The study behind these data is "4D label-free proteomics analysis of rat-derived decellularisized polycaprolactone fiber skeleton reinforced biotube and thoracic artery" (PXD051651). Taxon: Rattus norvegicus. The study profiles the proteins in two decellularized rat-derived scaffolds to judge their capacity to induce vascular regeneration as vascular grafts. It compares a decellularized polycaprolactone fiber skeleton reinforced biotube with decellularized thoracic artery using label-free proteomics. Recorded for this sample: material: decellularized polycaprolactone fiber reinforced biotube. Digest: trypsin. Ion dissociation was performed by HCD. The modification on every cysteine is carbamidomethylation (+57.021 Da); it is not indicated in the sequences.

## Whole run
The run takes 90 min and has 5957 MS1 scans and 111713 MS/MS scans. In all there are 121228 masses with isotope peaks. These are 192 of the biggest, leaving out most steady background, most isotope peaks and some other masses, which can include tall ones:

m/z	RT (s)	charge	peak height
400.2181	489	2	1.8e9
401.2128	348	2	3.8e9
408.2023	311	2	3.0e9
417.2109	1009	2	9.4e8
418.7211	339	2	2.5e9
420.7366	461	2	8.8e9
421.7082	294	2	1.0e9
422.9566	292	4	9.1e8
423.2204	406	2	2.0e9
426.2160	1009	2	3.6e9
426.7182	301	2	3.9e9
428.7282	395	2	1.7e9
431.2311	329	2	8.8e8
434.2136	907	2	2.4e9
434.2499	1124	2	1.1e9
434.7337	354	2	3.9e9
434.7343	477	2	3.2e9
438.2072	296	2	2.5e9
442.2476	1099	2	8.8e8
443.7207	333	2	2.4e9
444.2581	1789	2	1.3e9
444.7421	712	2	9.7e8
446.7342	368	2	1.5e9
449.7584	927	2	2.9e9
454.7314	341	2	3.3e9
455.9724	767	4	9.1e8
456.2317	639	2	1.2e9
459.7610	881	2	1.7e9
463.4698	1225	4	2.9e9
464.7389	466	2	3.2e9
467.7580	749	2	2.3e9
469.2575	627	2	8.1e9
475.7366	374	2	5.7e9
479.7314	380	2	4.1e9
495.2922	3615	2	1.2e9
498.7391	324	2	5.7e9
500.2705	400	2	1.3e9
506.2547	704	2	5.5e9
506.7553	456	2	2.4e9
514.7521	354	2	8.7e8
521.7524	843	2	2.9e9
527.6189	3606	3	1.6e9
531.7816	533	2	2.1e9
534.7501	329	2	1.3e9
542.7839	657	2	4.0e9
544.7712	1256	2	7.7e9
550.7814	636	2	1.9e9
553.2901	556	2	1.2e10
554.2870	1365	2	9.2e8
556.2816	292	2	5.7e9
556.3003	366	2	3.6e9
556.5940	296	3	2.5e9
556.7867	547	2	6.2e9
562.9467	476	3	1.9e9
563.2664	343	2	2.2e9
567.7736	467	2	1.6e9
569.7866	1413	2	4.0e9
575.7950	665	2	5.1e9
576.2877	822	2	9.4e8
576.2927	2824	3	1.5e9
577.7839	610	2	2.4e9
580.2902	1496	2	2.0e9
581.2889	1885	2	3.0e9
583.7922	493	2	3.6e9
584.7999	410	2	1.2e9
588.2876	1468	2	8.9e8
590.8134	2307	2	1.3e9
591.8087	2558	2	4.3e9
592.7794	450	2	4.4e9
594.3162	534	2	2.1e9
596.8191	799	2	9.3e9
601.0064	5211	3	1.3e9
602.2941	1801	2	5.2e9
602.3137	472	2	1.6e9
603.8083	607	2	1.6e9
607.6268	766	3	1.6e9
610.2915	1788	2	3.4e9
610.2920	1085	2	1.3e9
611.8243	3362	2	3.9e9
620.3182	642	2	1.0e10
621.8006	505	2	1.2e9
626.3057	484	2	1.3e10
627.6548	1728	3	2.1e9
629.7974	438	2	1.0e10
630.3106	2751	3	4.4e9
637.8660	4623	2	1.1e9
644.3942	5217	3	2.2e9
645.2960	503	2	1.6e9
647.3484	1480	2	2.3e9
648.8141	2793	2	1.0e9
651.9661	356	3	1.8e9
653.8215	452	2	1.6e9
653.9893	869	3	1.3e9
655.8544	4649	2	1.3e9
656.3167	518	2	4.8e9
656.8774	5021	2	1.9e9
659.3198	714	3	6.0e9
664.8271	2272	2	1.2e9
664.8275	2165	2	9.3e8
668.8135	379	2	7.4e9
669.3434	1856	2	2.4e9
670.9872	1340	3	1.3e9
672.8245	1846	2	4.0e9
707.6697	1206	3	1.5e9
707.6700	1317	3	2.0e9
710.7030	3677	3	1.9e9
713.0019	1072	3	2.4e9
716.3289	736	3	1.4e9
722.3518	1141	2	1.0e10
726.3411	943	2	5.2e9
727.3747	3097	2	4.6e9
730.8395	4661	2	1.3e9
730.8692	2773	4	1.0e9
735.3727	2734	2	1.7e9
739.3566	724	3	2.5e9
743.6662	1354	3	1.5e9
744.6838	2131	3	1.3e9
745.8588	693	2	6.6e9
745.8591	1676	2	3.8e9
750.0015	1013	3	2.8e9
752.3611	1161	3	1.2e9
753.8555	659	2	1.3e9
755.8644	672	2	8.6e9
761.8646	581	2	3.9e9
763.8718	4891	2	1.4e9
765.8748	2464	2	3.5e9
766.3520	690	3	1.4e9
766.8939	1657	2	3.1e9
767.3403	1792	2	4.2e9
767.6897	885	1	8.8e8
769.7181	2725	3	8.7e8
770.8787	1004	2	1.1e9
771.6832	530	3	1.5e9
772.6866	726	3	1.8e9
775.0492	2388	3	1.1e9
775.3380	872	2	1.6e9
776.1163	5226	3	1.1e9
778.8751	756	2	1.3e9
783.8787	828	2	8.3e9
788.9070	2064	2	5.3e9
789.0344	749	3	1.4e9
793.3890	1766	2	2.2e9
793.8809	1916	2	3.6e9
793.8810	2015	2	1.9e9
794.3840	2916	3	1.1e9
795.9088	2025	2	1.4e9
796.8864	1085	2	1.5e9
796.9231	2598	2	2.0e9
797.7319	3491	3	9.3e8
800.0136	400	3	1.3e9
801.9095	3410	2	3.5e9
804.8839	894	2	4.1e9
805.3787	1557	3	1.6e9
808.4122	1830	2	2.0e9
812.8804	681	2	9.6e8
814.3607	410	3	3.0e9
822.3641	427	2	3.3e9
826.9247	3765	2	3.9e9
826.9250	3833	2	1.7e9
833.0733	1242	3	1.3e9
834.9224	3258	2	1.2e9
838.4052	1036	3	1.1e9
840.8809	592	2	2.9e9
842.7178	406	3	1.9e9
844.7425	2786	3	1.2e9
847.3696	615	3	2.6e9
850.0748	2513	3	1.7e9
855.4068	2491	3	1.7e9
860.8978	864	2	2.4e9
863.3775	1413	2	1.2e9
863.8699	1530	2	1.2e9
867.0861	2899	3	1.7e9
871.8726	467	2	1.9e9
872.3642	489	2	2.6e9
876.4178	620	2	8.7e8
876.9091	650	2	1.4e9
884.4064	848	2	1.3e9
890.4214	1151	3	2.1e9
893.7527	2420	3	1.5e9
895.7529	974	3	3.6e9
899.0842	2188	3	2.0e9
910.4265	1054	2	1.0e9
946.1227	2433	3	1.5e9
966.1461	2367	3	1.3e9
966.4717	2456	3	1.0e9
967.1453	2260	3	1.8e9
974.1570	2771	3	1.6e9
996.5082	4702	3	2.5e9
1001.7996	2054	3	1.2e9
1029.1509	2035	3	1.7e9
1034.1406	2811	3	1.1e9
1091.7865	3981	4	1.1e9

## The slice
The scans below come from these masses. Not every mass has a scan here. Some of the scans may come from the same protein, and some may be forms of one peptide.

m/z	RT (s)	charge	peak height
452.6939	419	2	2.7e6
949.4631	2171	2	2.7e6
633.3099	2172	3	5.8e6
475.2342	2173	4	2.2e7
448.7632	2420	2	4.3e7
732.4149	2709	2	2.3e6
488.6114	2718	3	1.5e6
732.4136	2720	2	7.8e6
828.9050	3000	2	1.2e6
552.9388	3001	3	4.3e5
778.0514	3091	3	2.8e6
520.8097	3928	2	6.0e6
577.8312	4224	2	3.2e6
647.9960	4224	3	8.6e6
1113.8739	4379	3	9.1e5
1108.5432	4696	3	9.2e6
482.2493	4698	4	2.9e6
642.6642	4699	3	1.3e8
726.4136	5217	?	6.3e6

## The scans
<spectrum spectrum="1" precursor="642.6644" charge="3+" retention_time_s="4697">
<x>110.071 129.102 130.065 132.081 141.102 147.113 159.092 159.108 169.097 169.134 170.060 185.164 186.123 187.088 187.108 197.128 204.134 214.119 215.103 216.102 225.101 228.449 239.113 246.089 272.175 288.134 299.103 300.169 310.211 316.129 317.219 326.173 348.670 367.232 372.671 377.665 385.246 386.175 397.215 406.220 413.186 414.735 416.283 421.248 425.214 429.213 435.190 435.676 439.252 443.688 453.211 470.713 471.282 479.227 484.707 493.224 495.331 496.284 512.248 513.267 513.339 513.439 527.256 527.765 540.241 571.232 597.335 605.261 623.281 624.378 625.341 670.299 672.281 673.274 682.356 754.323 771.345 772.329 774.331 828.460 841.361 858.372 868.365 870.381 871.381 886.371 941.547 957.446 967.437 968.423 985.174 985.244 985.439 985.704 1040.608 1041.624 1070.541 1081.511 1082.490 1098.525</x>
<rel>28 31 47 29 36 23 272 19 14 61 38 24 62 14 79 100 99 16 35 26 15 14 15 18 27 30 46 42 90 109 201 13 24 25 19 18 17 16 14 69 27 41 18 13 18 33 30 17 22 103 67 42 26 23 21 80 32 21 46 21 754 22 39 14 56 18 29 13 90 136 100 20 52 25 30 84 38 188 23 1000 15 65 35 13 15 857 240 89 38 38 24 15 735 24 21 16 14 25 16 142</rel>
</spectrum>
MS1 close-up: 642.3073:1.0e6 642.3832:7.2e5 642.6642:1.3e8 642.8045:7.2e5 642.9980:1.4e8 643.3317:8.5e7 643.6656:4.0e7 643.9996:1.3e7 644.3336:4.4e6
Rank 1: DVTHSTMNVIWEPVLGK
Estimated confidence: very strong, 99%
Source protein: Collagen type XII alpha 1 chain (Col12a1, A0A0G2KAJ7)
Peak labels:
ion	m/z
imm(H)	110.071
y1-H2O	129.102
y1	147.113
imm(W)	159.092
internal-PV-CO	169.134
y2-H2O	186.123
a2	187.108
internal-PV	197.128
y2	204.134
internal-NV	214.119
b2	215.103
internal-TH	239.113
internal-MN	246.089
internal-IW-CO	272.175
internal-WE-CO	288.134
internal-IW	300.169
internal-PVL	310.211
internal-WE	316.129
y3	317.219
internal-EPV	326.173
internal-PVLG	367.232
b7-H2O++	377.665
y7-NH3++	406.220
y7++	414.735
y4	416.283
a4	425.214
internal-IWE	429.213
internal-EPVL	439.252
b8++	443.688
b4	453.211
b9-NH3++	484.707
b9++	493.224
a5	512.248
y5	513.339
b5	540.241
b6-H2O	623.281
y6-H2O	624.378
b7-H2O	754.323
b7	772.329
y7	828.460
a8	858.372
b8-H2O	868.365
b8	886.371
y8	941.547
a9	957.446
b9-H2O	967.437
b9-NH3	968.423
b9	985.439
y9	1040.608
b10	1098.525

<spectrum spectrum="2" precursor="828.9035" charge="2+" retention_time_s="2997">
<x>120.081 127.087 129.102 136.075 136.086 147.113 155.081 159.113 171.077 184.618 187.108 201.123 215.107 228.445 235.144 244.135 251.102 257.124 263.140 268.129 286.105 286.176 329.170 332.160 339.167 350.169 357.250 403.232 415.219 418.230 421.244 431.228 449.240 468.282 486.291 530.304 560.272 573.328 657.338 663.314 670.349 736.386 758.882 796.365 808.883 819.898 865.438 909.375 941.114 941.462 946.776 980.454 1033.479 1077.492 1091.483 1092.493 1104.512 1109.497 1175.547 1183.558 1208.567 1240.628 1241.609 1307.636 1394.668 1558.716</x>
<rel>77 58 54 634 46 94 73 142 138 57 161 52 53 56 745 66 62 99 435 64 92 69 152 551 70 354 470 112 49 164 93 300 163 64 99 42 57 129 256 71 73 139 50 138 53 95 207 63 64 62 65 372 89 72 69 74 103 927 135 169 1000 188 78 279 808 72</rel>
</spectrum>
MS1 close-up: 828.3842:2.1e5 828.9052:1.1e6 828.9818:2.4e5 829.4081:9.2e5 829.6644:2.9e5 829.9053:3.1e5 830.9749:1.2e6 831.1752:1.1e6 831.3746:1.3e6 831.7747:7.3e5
Rank 1: VYSVVEDEYSEPLK
Estimated confidence: very strong, 99%
Source protein: Collagen type XII alpha 1 chain (Col12a1, A0A0G2KAJ7)
Peak labels:
ion	m/z
y1-H2O	129.102
imm(Y)	136.075
y1	147.113
internal-SV-CO	159.113
internal-SV	187.108
a2	235.144
internal-YS	251.102
b2	263.140
internal-SVV	286.176
b3-H2O	332.160
b3	350.169
y3	357.250
internal-SVVE	415.219
a4	421.244
b4-H2O	431.228
b4	449.240
y4-H2O	468.282
y4	486.291
b5-H2O	530.304
y5	573.328
y6	736.386
prec-H2O++	819.898
y7	865.438
y8	980.454
y9-H2O	1091.483
y9-H2O 13C	1092.493
y9	1109.497
y10	1208.567
y11	1307.636
y12	1394.668

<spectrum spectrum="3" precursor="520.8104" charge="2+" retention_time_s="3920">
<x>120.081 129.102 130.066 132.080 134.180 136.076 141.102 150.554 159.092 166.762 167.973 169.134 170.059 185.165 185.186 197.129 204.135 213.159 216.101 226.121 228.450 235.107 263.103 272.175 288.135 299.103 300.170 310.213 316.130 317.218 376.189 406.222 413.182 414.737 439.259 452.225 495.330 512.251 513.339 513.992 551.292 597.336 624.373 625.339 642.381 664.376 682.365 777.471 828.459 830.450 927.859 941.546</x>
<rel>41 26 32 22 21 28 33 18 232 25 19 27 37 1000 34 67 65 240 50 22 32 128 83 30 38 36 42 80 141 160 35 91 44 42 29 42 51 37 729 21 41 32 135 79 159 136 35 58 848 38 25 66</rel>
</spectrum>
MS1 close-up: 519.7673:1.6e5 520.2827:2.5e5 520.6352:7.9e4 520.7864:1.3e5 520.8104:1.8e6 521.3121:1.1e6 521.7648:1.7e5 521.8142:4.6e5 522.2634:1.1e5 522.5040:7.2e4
Relative to scan 1, this peptide measures about 885.37 Da lighter. Shared peaks include scan 1's y2, y3, y5, y7, y7++ and y8. Shifted by that mass: scan 1's b10 to 213.159 (b2 here).
Rank 1: VIWEPVLGK
Estimated confidence: very strong, 99%
Source protein: Collagen type XII alpha 1 chain (Col12a1, A0A0G2KAJ7)
Peak labels:
ion	m/z
y1-H2O	129.102
imm(W)	159.092
internal-PV-CO	169.134
a2	185.165
internal-PV	197.129
y2	204.135
b2	213.159
internal-IW-CO	272.175
internal-WE-CO	288.135
internal-IW	300.170
internal-PVL	310.213
internal-WE	316.130
y3	317.218
y7-NH3++	406.222
internal-WEP	413.182
y7++	414.737
internal-WEPV	512.251
y5	513.339
a5	597.336
y6-H2O	624.373
b5	625.339
y6	642.381
y7	828.459
y8	941.546

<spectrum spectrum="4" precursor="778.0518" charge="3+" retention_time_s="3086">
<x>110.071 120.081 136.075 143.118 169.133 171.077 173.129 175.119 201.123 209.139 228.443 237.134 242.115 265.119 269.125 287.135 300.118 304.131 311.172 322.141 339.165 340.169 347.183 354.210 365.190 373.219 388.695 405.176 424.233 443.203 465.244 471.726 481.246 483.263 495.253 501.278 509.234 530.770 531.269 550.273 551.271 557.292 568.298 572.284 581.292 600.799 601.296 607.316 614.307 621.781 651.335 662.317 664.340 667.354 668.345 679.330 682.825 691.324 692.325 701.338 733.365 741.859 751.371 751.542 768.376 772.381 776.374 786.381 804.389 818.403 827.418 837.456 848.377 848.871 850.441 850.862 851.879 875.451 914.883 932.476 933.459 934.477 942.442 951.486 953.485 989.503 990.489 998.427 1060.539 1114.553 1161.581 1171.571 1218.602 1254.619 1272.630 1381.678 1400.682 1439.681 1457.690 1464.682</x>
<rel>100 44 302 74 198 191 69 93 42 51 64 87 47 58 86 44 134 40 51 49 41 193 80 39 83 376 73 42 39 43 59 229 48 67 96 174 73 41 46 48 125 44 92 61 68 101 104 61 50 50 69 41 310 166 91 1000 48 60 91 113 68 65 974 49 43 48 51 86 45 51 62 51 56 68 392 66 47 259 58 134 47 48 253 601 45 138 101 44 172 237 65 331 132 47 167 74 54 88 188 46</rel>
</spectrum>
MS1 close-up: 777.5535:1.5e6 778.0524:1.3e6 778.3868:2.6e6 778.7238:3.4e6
Rank 1: HVQWQPVGGATGYTVSYQPTR
Estimated confidence: very strong, 99%
Source protein: Collagen type XII alpha 1 chain (Col12a1, A0A0G2KAJ7)
Peak labels:
ion	m/z
imm(H)	110.071
imm(Y)	136.075
internal-TV-CO	173.129
y1	175.119
internal-TV	201.123
a2	209.139
b2	237.134
internal-YT	265.119
internal-GGAT	287.135
internal-TGY-H2O	304.131
internal-PVGG	311.172
internal-TGY	322.141
b5++	340.169
b3-H2O	347.183
b3	365.190
y3	373.219
b6++	388.695
internal-QWQ	443.203
y4-H2O	483.263
b9++	495.253
y4	501.278
b10++	530.770
b10++ 13C	531.269
b4	551.271
b11-H2O++	572.284
b11++	581.292
b12-H2O++	600.799
b12-NH3++	601.296
a5	651.335
y5	664.340
b5	679.330
b13-NH3++	682.825
y13-NH3++	692.325
y6-H2O	733.365
b14++	741.859
y6	751.371
prec-NH3+++	772.381
b6	776.374
y16-H2O++	818.403
y16++	827.418
y7	850.441
b7	875.451
b8	932.476
y8	951.486
b9	989.503
b10	1060.539
y9	1114.553
b11	1161.581
y10	1171.571
b12	1218.602
y11-H2O	1254.619
y11	1272.630
b13	1381.678
y13	1400.682
y14-H2O	1439.681
y14	1457.690
b14-H2O	1464.682

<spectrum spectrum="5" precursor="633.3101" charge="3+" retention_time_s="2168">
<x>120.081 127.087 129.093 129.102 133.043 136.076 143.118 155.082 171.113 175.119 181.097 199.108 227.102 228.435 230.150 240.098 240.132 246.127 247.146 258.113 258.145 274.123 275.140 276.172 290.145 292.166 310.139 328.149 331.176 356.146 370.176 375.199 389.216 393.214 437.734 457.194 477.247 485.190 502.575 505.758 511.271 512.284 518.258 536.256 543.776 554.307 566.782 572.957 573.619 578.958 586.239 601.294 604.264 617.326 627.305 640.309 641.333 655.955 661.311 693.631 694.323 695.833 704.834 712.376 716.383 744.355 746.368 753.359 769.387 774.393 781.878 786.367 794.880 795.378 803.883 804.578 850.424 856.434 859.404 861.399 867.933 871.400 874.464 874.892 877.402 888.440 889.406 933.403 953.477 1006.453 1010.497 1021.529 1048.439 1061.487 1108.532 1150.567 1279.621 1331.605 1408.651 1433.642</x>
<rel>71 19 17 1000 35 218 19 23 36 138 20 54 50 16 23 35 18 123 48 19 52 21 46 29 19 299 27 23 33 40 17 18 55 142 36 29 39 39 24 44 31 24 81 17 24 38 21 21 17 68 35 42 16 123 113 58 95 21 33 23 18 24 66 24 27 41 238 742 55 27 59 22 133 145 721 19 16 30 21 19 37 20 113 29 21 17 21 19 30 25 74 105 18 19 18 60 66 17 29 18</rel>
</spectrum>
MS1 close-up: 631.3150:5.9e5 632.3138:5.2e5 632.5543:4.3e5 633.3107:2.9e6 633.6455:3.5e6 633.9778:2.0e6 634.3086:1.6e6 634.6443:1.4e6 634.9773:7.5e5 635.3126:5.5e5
Rank 1: YKTPEEEFKEVEVDR
Estimated confidence: very strong, 99%
Source protein: Collagen type XII alpha 1 chain (Col12a1, A0A0G2KAJ7)
Peak labels:
ion	m/z
imm(F)	120.081
imm(Y)	136.076
internal-TP-CO	171.113
y1	175.119
internal-TP-H2O	181.097
internal-TP	199.108
internal-PE	227.102
internal-KT	230.150
b2-NH3	275.140
internal-FK	276.172
y2	290.145
b2	292.166
internal-TPE-H2O	310.139
internal-TPE	328.149
internal-PEE	356.146
b3-H2O	375.199
y3	389.216
b3	393.214
y7++	437.734
internal-TPEE	457.194
internal-PEEE	485.190
y12+++	502.575
y8++	511.271
y4	518.258
y13+++	536.256
y9-H2O++	566.782
y14+++	578.958
b5-H2O	601.294
y5	617.326
prec-H2O+++	627.305
y10++	640.309
y11-H2O++	695.833
y11++	704.834
y12-H2O++	744.355
y6	746.368
y12++	753.359
y13-H2O++	794.880
y13-NH3++	795.378
y13++	803.883
y14++	867.933
y7	874.464
b7	877.402
b8-H2O	1006.453
y8	1021.529
y9	1150.567
y10	1279.621
y11	1408.651
Apparently also in the isolation window: EKLCYVGYNIEQEQK (3+, m/z 634.31): b2 258.145, y5 661.311, b5 694.323, y7 888.440, y9 1108.532

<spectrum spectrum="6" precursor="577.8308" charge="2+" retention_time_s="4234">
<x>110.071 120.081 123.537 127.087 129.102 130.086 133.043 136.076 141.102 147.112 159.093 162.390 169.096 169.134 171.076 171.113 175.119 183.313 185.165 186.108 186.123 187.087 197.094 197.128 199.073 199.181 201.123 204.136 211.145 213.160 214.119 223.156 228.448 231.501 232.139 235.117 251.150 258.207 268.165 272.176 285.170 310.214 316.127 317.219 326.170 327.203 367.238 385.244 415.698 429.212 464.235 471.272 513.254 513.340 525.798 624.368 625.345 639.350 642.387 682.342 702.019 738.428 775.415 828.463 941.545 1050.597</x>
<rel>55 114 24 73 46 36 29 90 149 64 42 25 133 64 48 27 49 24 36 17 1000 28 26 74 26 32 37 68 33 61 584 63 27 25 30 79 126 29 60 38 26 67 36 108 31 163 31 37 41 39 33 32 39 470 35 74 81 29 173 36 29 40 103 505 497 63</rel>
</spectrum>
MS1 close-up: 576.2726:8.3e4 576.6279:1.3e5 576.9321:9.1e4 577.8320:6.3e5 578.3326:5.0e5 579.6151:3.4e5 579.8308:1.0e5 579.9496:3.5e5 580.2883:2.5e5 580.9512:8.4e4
Compared with scan 3, this peptide measures about 114.04 Da heavier. The peaks in common include scan 3's y2, y3, y5, y6, y7 and y8. Shifted by that mass: scan 3's b2 to 327.203 (b3 here).
Rank 1: NVIWEPVLGK
Estimated confidence: very strong, 99%
Source protein: Collagen type XII alpha 1 chain (Col12a1, A0A0G2KAJ7)
Peak labels:
ion	m/z
y1-H2O	129.102
y1-NH3	130.086
y1	147.112
imm(W)	159.093
internal-PV-CO	169.134
internal-LG	171.113
internal-VI-CO	185.165
a2	186.123
b2-NH3	197.094
internal-PV	197.128
y2	204.136
internal-VI	213.160
b2	214.119
internal-PVL	310.214
internal-WE	316.127
y3	317.219
internal-EPV	326.170
b3	327.203
internal-IWE	429.212
y8++	471.272
y5	513.340
y6-H2O	624.368
y6	642.387
y7	828.463
y8	941.545

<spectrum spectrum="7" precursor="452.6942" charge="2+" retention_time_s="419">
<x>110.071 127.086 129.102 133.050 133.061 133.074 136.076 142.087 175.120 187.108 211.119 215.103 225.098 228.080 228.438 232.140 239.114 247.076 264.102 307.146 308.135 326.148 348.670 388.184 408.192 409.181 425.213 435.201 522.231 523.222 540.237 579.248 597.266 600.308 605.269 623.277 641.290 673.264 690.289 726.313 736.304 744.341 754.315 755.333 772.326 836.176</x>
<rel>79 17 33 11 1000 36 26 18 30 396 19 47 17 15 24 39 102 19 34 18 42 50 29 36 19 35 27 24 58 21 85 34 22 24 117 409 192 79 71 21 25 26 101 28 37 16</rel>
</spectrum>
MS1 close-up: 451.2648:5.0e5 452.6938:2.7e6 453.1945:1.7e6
Relative to scan 1, this peptide measures about 1021.60 Da lighter. The peaks in common include that scan's b2, b5 and b7.
Rank 1: DVTHSTMN
Estimated confidence: strong, 95%
Source protein: Collagen type XII alpha 1 chain (Col12a1, A0A0G2KAJ7)
Peak labels:
ion	m/z
imm(H)	110.071
y1	133.061
a2	187.108
internal-TH-CO	211.119
b2	215.103
internal-HS	225.098
internal-TH	239.114
y2-NH3	247.076
y2	264.102
internal-THS-H2O	308.135
internal-THS	326.148
internal-VTHS	425.213
b4-H2O	435.201
b5-H2O	522.231
b5	540.237
b6-H2O	623.277
b6	641.290
y6-NH3	673.264
y6	690.289
b7-H2O	754.315
b7	772.326

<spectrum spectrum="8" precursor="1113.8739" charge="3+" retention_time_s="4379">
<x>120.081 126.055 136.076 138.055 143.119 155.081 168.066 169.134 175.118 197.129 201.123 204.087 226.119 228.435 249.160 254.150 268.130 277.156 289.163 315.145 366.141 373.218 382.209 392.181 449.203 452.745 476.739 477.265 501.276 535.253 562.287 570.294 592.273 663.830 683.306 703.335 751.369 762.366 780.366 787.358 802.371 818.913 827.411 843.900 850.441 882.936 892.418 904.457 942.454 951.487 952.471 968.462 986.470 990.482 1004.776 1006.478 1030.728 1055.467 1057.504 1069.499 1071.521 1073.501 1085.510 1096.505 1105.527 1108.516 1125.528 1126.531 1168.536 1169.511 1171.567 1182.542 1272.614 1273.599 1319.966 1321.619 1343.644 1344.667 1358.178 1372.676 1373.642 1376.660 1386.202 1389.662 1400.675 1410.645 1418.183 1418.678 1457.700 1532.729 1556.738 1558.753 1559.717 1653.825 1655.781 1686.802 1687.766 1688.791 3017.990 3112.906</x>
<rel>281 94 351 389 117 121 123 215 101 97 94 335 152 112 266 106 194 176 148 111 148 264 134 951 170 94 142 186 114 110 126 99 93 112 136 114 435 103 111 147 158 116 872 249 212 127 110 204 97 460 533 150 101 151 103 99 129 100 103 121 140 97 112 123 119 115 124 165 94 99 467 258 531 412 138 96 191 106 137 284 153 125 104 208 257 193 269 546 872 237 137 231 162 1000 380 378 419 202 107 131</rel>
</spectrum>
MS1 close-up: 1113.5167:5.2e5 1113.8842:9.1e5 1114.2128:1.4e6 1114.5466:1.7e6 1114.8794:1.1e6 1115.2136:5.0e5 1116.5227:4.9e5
Against scan 4, this peptide measures about 1007.47 Da heavier. Shared peaks include that scan's y6, y7, y8, y10, y11, y13, y14 and y16++. Shifted by that mass, divided by the ion's charge: that scan's b3 to 1372.676 (b12 here), b4 to 1558.753 (b13 here), b5 to 1686.802 (b14 here), b5++ to 843.900 (b14++ here), b6++ to 892.418 (b15++ here).
Rank 1: IYDIGPTTM[+15.9949]HVQWQPVGGATGYTVSYQPTR
Estimated confidence: moderate, 65%
Not ruled out: IYDIGP[+15.9949]TTMHVQWQPVGGATGYTVSYQPTR - very weak, 30%
Source protein: Collagen type XII alpha 1 chain (Col12a1, A0A0G2KAJ7)
Peak labels (best match):
ion	m/z
imm(Y)	136.076
internal-GP	155.081
internal-PV-CO	169.134
y1	175.118
internal-PV	197.129
internal-TV	201.123
internal-QP	226.119
a2	249.160
internal-PVG	254.150
b2	277.156
internal-QW	315.145
y3	373.218
internal-QPVG	382.209
b3	392.181
internal-YDIG	449.203
y4	501.276
b5	562.287
y12-NH3++	663.830
y6	751.369
y16-NH3++	818.913
y16++	827.411
b14++	843.900
y7	850.441
y17-NH3++	882.936
b15++	892.418
y8	951.487
b18-NH3++	990.482
y10	1171.567
y11	1272.614
y12	1343.644
a12	1344.667
b12	1372.676
y25++	1389.662
y13	1400.675
y26++	1418.183
y26++ 13C	1418.678
y14	1457.700
b28++	1532.729
b13	1558.753
y16	1653.825
b14	1686.802

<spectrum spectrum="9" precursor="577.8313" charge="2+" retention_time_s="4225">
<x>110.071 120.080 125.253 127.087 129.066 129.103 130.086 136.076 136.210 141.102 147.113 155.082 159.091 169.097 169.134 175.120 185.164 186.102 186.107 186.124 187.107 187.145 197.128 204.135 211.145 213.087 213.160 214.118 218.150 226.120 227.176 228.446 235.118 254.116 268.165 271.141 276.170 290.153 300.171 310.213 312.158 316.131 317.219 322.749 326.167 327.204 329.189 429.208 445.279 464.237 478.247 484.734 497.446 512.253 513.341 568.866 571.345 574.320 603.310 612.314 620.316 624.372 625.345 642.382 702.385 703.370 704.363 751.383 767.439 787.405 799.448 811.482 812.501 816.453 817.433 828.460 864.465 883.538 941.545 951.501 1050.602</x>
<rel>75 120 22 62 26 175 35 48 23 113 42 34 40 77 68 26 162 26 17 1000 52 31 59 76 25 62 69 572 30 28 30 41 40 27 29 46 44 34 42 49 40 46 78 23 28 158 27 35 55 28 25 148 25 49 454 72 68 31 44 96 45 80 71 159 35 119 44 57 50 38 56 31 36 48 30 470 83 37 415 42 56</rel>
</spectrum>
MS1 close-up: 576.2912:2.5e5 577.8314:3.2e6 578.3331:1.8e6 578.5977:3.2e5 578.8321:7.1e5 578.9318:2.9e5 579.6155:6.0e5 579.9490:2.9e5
Same precursor as scan 6 and at about the same time. Shared peaks include that scan's b3, y1, y2, y3, y5, y6, y7 and y8.
Rank 1: NVIWEPVLGK
Estimated confidence: very strong, 99%
Source protein: Collagen type XII alpha 1 chain (Col12a1, A0A0G2KAJ7)
Peak labels:
ion	m/z
y1-H2O	129.103
y1-NH3	130.086
y1	147.113
imm(W)	159.091
internal-PV-CO	169.134
internal-VI-CO	185.164
a2	186.124
y2-NH3	187.107
internal-PV	197.128
y2	204.135
internal-VI	213.160
b2	214.118
internal-IW	300.171
internal-PVL	310.213
internal-WE	316.131
y3	317.219
b3	327.204
internal-WEPV	512.253
y5	513.341
y6-H2O	624.372
y6	642.382
y7	828.460
y8	941.545

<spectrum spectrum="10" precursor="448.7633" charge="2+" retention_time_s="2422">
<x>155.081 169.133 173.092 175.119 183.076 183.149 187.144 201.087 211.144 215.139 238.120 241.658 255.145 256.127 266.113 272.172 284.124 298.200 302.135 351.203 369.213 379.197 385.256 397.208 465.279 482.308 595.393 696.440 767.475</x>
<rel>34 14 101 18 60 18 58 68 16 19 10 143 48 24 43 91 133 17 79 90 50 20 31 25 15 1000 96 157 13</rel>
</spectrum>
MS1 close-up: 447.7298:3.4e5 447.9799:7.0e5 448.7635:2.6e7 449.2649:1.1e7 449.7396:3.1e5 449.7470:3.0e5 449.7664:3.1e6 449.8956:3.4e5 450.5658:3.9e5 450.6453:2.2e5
Rank 1: EATLPLPR
Estimated confidence: very strong, 99%
Source protein: Collagen type XII alpha 1 chain (Col12a1, A0A0G2KAJ7)
Peak labels:
ion	m/z
a2	173.092
y1	175.119
b2-H2O	183.076
internal-LP-CO	183.149
internal-TL-CO	187.144
b2	201.087
internal-LP	211.144
internal-TL	215.139
y4++	241.658
y2-NH3	255.145
y2	272.172
b3-H2O	284.124
y5++	298.200
b3	302.135
y3	385.256
b4-H2O	397.208
y4-NH3	465.279
y4	482.308
y5	595.393
y6	696.440
y7	767.475

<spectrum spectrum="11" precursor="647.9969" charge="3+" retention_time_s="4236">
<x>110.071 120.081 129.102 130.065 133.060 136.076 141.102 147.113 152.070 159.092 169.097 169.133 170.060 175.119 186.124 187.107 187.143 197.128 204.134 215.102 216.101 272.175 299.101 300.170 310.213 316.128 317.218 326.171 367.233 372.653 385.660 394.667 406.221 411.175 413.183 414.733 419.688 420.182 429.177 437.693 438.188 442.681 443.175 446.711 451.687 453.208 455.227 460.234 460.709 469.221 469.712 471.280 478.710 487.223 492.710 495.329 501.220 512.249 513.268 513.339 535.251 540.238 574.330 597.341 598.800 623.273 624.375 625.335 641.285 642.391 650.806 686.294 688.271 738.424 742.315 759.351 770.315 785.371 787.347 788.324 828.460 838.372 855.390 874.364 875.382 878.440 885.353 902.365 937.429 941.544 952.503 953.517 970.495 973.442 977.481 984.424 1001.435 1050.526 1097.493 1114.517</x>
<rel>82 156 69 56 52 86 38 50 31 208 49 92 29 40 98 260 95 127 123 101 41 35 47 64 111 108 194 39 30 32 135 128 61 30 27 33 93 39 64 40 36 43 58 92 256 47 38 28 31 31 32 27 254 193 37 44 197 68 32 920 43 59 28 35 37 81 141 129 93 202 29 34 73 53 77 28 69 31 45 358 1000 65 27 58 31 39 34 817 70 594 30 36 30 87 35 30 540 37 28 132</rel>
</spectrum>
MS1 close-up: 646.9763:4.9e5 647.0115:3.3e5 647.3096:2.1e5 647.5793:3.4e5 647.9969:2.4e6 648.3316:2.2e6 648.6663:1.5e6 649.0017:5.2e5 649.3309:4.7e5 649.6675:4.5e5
Relative to scan 1, the neutral mass is about 16.00 Da heavier. Recurring here: that scan's b5, y1, y2, y3, y5, y7, y7++ and y8. Moved by the same mass, divided by the ion's charge: that scan's b7 to 788.324, b8 to 902.365, b8++ to 451.687, b9 to 1001.435, b9++ to 501.220.
Rank 1: DVTHSTM[+15.9949]NVIWEPVLGK
Estimated confidence: very strong, 99%
Source protein: Collagen type XII alpha 1 chain (Col12a1, A0A0G2KAJ7)
Peak labels:
ion	m/z
imm(H)	110.071
y1-H2O	129.102
y1	147.113
imm(W)	159.092
internal-PV-CO	169.133
y2-H2O	186.124
a2	187.107
internal-PV	197.128
y2	204.134
b2	215.102
internal-IW-CO	272.175
internal-IW	300.170
internal-PVL	310.213
internal-WE	316.128
y3	317.218
internal-EPV	326.171
internal-PVLG	367.233
b7-H2O++	385.660
b7++	394.667
y7-NH3++	406.221
internal-WEP	413.183
y7++	414.733
b8-H2O++	442.681
b8-NH3++	443.175
b8++	451.687
b4	453.208
y8++	471.280
b9-NH3++	492.710
b9++	501.220
a5	512.249
y5	513.339
b5	540.238
b6-H2O	623.273
y6-H2O	624.375
b6	641.285
b11++	650.806
b7-H2O	770.315
b7	788.324
y7	828.460
b8-CH4SO	838.372
b8	902.365
y8	941.544
a9	973.442
b9	1001.435
b10-CH4SO	1050.526
b10-NH3	1097.493
b10	1114.517

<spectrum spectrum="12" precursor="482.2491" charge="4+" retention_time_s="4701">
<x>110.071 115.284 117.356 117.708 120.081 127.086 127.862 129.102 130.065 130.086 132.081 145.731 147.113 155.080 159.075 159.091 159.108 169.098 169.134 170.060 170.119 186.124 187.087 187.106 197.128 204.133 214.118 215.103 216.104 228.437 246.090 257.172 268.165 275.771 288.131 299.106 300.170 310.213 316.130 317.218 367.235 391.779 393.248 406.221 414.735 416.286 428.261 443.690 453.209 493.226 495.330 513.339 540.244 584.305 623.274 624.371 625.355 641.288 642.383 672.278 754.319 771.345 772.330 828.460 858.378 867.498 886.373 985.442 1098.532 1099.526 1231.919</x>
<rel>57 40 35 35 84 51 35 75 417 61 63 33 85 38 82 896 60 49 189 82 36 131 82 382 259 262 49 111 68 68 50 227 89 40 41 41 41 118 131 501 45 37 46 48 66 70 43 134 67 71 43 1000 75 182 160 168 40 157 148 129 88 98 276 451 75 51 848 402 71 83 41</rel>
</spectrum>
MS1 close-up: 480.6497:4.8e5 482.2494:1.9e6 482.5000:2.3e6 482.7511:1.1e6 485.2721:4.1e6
The same neutral mass as scan 1, in a different charge state and at about the same time. Recurring here: that scan's b10, y1, y2, y3, y4, y5, y7 and y7++.
Rank 1: DVTHSTMNVIWEPVLGK
Estimated confidence: very strong, 99%
Source protein: Collagen type XII alpha 1 chain (Col12a1, A0A0G2KAJ7)
Peak labels:
ion	m/z
imm(H)	110.071
y1-H2O	129.102
y1-NH3	130.086
y1	147.113
imm(W)	159.091
internal-PV-CO	169.134
y2-H2O	186.124
a2	187.106
internal-PV	197.128
y2	204.133
internal-NV	214.118
b2	215.103
internal-MN	246.090
y5++	257.172
internal-IW	300.170
internal-PVL	310.213
internal-WE	316.130
y3	317.218
internal-PVLG	367.235
y7-NH3++	406.221
y7++	414.735
y4	416.286
b8++	443.690
b4	453.209
b9++	493.226
y5	513.339
b5	540.244
b6-H2O	623.274
y6-H2O	624.371
y6-NH3	625.355
b6	641.288
y6	642.383
b7-H2O	754.319
b7	772.330
y7	828.460
a8	858.378
b8	886.373
b9	985.442
b10	1098.532

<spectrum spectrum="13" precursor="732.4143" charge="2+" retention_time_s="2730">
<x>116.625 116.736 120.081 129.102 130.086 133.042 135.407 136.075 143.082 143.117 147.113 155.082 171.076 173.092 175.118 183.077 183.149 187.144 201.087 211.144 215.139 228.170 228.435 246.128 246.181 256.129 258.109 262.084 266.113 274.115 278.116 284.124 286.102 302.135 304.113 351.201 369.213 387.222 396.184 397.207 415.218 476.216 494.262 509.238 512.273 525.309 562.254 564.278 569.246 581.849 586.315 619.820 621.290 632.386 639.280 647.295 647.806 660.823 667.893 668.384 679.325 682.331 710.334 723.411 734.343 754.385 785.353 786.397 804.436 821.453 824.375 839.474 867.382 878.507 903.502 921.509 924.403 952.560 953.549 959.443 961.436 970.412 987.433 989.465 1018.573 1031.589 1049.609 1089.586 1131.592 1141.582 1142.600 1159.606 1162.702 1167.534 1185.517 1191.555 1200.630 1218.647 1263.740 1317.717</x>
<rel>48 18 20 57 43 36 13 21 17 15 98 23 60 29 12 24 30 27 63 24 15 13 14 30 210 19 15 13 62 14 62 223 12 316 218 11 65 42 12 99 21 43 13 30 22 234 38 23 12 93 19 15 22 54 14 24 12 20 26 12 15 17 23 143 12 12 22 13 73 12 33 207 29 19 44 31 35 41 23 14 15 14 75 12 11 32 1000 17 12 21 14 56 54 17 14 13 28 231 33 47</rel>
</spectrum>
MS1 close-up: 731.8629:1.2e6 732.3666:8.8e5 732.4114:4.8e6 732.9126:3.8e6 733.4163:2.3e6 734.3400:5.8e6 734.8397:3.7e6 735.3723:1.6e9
Compared with scan 10, this peptide measures about 567.30 Da heavier. Shared peaks include scan 10's b2 and b3. Moved by the same mass, divided by the ion's charge: scan 10's y2 to 839.474 (y7 here), y3 to 952.560 (y8 here), y4 to 1049.609 (y9 here), y4++ to 525.309 (y9++ here), y5 to 1162.702 (y10 here).
Rank 1: EATLPLPRPQDVK
Estimated confidence: very strong, 99%
Source protein: Collagen type XII alpha 1 chain (Col12a1, A0A0G2KAJ7)
Peak labels:
ion	m/z
y1-H2O	129.102
y1-NH3	130.086
y1	147.113
a2	173.092
b2-H2O	183.077
internal-LP-CO	183.149
internal-TL-CO	187.144
b2	201.087
internal-LP	211.144
internal-TL	215.139
y2-H2O	228.170
y2	246.181
b3-H2O	284.124
b3	302.135
a4	387.222
b4-H2O	397.207
b4	415.218
b5-H2O	494.262
b5	512.273
y9++	525.309
y10++	581.849
y5	586.315
y12++	667.893
prec-H2O++	723.411
y7	839.474
b8	878.507
y8	952.560
y9	1049.609
y10	1162.702
b11-H2O	1200.630
b11	1218.647
y11	1263.740
b12	1317.717

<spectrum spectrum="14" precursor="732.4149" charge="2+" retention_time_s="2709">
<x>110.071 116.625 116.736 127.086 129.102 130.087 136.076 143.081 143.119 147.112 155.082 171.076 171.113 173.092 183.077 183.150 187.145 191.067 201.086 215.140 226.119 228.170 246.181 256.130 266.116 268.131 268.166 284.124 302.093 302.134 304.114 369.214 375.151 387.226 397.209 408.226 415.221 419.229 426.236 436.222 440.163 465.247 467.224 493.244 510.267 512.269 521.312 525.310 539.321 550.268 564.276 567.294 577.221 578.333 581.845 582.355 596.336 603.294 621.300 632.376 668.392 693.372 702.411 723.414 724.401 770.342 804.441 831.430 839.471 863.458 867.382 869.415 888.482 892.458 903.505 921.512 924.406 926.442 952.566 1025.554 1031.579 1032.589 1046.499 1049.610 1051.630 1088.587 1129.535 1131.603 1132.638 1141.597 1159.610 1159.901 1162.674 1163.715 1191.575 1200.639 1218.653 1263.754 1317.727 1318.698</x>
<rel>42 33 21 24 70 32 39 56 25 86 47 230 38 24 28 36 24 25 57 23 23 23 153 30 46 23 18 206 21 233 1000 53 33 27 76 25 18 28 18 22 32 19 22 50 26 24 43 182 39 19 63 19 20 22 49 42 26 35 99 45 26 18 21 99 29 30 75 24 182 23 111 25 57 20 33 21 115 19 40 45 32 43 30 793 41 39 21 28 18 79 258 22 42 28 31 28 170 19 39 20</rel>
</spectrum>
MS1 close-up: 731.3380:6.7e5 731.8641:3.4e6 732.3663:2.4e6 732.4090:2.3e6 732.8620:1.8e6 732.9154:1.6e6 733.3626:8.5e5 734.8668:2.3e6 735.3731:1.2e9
The same precursor as scan 13 and at about the same time. The peaks in common include scan 13's y1, y2, y7, y8, y9, y9++, y10++ and y11.
Rank 1: EATLPLPRPQDVK
Estimated confidence: very strong, 99%
Source protein: Collagen type XII alpha 1 chain (Col12a1, A0A0G2KAJ7)
Peak labels:
ion	m/z
y1-H2O	129.102
y1-NH3	130.087
y1	147.112
a2	173.092
b2-H2O	183.077
internal-TL-CO	187.145
b2	201.086
internal-TL	215.140
internal-PQ	226.119
y2-H2O	228.170
y2	246.181
b3-H2O	284.124
b3	302.134
a4	387.226
b4-H2O	397.209
b4	415.221
b5	512.269
y9++	525.310
y10++	581.845
y11++	632.376
internal-PRPQDV	693.372
prec-H2O++	723.414
y6-H2O	724.401
y7	839.471
y8	952.566
y9-H2O	1031.579
y9-NH3	1032.589
y9	1049.610
y10	1162.674
b11-H2O	1200.639
b11	1218.653
y11	1263.754
b12	1317.727

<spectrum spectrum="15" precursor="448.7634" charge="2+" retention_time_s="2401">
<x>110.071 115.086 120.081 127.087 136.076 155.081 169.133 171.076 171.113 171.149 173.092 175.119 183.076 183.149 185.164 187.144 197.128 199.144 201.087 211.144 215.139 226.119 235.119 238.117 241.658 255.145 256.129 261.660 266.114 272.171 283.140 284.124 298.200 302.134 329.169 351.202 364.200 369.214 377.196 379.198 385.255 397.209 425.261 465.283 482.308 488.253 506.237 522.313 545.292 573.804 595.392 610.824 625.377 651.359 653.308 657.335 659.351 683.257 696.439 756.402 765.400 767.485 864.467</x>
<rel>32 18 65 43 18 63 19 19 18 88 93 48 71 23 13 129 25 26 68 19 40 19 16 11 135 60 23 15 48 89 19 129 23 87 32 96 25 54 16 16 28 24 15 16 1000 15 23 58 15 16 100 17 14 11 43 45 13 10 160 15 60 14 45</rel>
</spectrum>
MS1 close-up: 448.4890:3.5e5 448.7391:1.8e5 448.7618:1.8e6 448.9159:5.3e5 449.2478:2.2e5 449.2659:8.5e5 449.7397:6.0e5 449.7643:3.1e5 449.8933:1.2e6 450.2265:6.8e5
Same precursor as scan 10 and at about the same time. Shared peaks include that scan's y1, y2, y3, y4, y4++, y5, y5++ and y6.
Rank 1: EATLPLPR
Estimated confidence: very strong, 99%
Source protein: Collagen type XII alpha 1 chain (Col12a1, A0A0G2KAJ7)
Peak labels:
ion	m/z
a2	173.092
y1	175.119
b2-H2O	183.076
internal-LP-CO	183.149
internal-TL-CO	187.144
internal-TL-H2O	197.128
b2	201.087
internal-LP	211.144
internal-TL	215.139
y4++	241.658
y2-NH3	255.145
y2	272.171
b3-H2O	284.124
y5++	298.200
b3	302.134
y3	385.255
b4-H2O	397.209
y4-NH3	465.283
y4	482.308
y5	595.392
y6	696.439

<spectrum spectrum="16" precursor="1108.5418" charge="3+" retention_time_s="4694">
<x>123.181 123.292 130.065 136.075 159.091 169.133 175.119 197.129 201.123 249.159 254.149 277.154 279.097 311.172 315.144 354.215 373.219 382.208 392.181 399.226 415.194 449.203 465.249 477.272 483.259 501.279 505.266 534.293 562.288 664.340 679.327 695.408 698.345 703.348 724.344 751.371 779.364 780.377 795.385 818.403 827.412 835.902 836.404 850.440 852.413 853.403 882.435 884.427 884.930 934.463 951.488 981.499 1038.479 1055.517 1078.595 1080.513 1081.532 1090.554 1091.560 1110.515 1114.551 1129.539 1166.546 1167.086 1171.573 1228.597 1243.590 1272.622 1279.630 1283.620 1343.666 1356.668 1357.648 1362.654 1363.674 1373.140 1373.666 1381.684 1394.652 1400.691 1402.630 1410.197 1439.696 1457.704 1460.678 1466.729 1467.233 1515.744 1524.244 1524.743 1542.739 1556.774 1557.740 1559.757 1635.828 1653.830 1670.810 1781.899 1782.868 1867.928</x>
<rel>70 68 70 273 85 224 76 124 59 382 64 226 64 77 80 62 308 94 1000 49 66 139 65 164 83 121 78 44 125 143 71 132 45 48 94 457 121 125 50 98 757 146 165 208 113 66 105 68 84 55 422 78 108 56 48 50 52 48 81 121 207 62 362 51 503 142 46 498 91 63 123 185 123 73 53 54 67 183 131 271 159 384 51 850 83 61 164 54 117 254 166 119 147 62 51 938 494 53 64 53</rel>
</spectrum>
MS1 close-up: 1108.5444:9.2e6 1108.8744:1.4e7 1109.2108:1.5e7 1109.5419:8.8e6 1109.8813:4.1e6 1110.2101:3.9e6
Relative to scan 4, this peptide measures about 991.47 Da heavier. The peaks in common include scan 4's y7, y8, y9, y10, y11, y13, y14 and y16++. Shifted by that mass, divided by the ion's charge: scan 4's b2 to 1228.597 (b11 here), b3 to 1356.668 (b12 here), b4 to 1542.739 (b13 here), b5 to 1670.810 (b14 here), b5++ to 835.902 (b14++ here).
Rank 1: IYDIGPTTMHVQWQPVGGATGYTVSYQPTR
Estimated confidence: very strong, 99%
Source protein: Collagen type XII alpha 1 chain (Col12a1, A0A0G2KAJ7)
Peak labels:
ion	m/z
imm(Y)	136.075
imm(W)	159.091
internal-PV-CO	169.133
y1	175.119
internal-PV	197.129
internal-TV	201.123
a2	249.159
internal-PVG	254.149
b2	277.154
internal-YD	279.097
internal-PVGG	311.172
internal-QW	315.144
y3	373.219
internal-QPVG	382.208
b3	392.181
internal-YDIG	449.203
a4	477.272
y4-H2O	483.259
y4	501.279
b4	505.266
a5	534.293
b5	562.288
y5	664.340
y6	751.371
y16-H2O++	818.403
y16++	827.412
b14++	835.902
b14++ 13C	836.404
y7	850.440
y17-H2O++	882.435
b15++	884.427
b15++ 13C	884.930
y8-NH3	934.463
y8	951.488
y9	1114.551
b10	1129.539
y10	1171.573
b11	1228.597
y11	1272.622
y12	1343.666
b12	1356.668
y25-NH3++	1373.140
y25++	1381.684
y13	1400.691
y26++	1410.197
y14-H2O	1439.696
y14	1457.704
y27++	1466.729
y27++ 13C	1467.233
b28-H2O++	1515.744
y28++	1524.244
b28++	1524.743
b13	1542.739
y15	1556.774
y16-H2O	1635.828
y16	1653.830
b14	1670.810
y17	1781.899

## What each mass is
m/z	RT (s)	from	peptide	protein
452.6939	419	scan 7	DVTHSTMN	Col12a1
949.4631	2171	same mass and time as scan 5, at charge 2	YKTPEEEFKEVEVDR	Col12a1
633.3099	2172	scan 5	YKTPEEEFKEVEVDR	Col12a1
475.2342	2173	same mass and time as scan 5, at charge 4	YKTPEEEFKEVEVDR	Col12a1
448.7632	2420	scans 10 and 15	EATLPLPR	Col12a1
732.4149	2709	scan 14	EATLPLPRPQDVK	Col12a1
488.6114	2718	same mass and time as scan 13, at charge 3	EATLPLPRPQDVK	Col12a1
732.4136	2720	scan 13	EATLPLPRPQDVK	Col12a1
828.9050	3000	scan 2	VYSVVEDEYSEPLK	Col12a1
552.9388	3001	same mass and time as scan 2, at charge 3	VYSVVEDEYSEPLK	Col12a1
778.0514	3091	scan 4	HVQWQPVGGATGYTVSYQPTR	Col12a1
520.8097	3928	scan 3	VIWEPVLGK	Col12a1
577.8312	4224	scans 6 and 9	NVIWEPVLGK	Col12a1
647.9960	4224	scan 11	DVTHSTM[+15.9949]NVIWEPVLGK	Col12a1
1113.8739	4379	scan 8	IYDIGPTTM[+15.9949]HVQWQPVGGATGYTVSYQPTR (site uncertain)	Col12a1
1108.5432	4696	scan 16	IYDIGPTTMHVQWQPVGGATGYTVSYQPTR	Col12a1
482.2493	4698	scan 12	DVTHSTMNVIWEPVLGK	Col12a1
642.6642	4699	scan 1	DVTHSTMNVIWEPVLGK	Col12a1
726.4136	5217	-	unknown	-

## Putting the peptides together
- Scans 1, 2, 3, 4, 5, 6, 7, 8, 9, 10, 11, 12, 13, 14, 15 and 16: 10 peptides of Collagen type XII alpha 1 chain (Col12a1, A0A0G2KAJ7). These scans cover residues 1454-1467, 1482-1511, 1561-1573, 1576-1592 and 1600-1614 of its 3064 residues.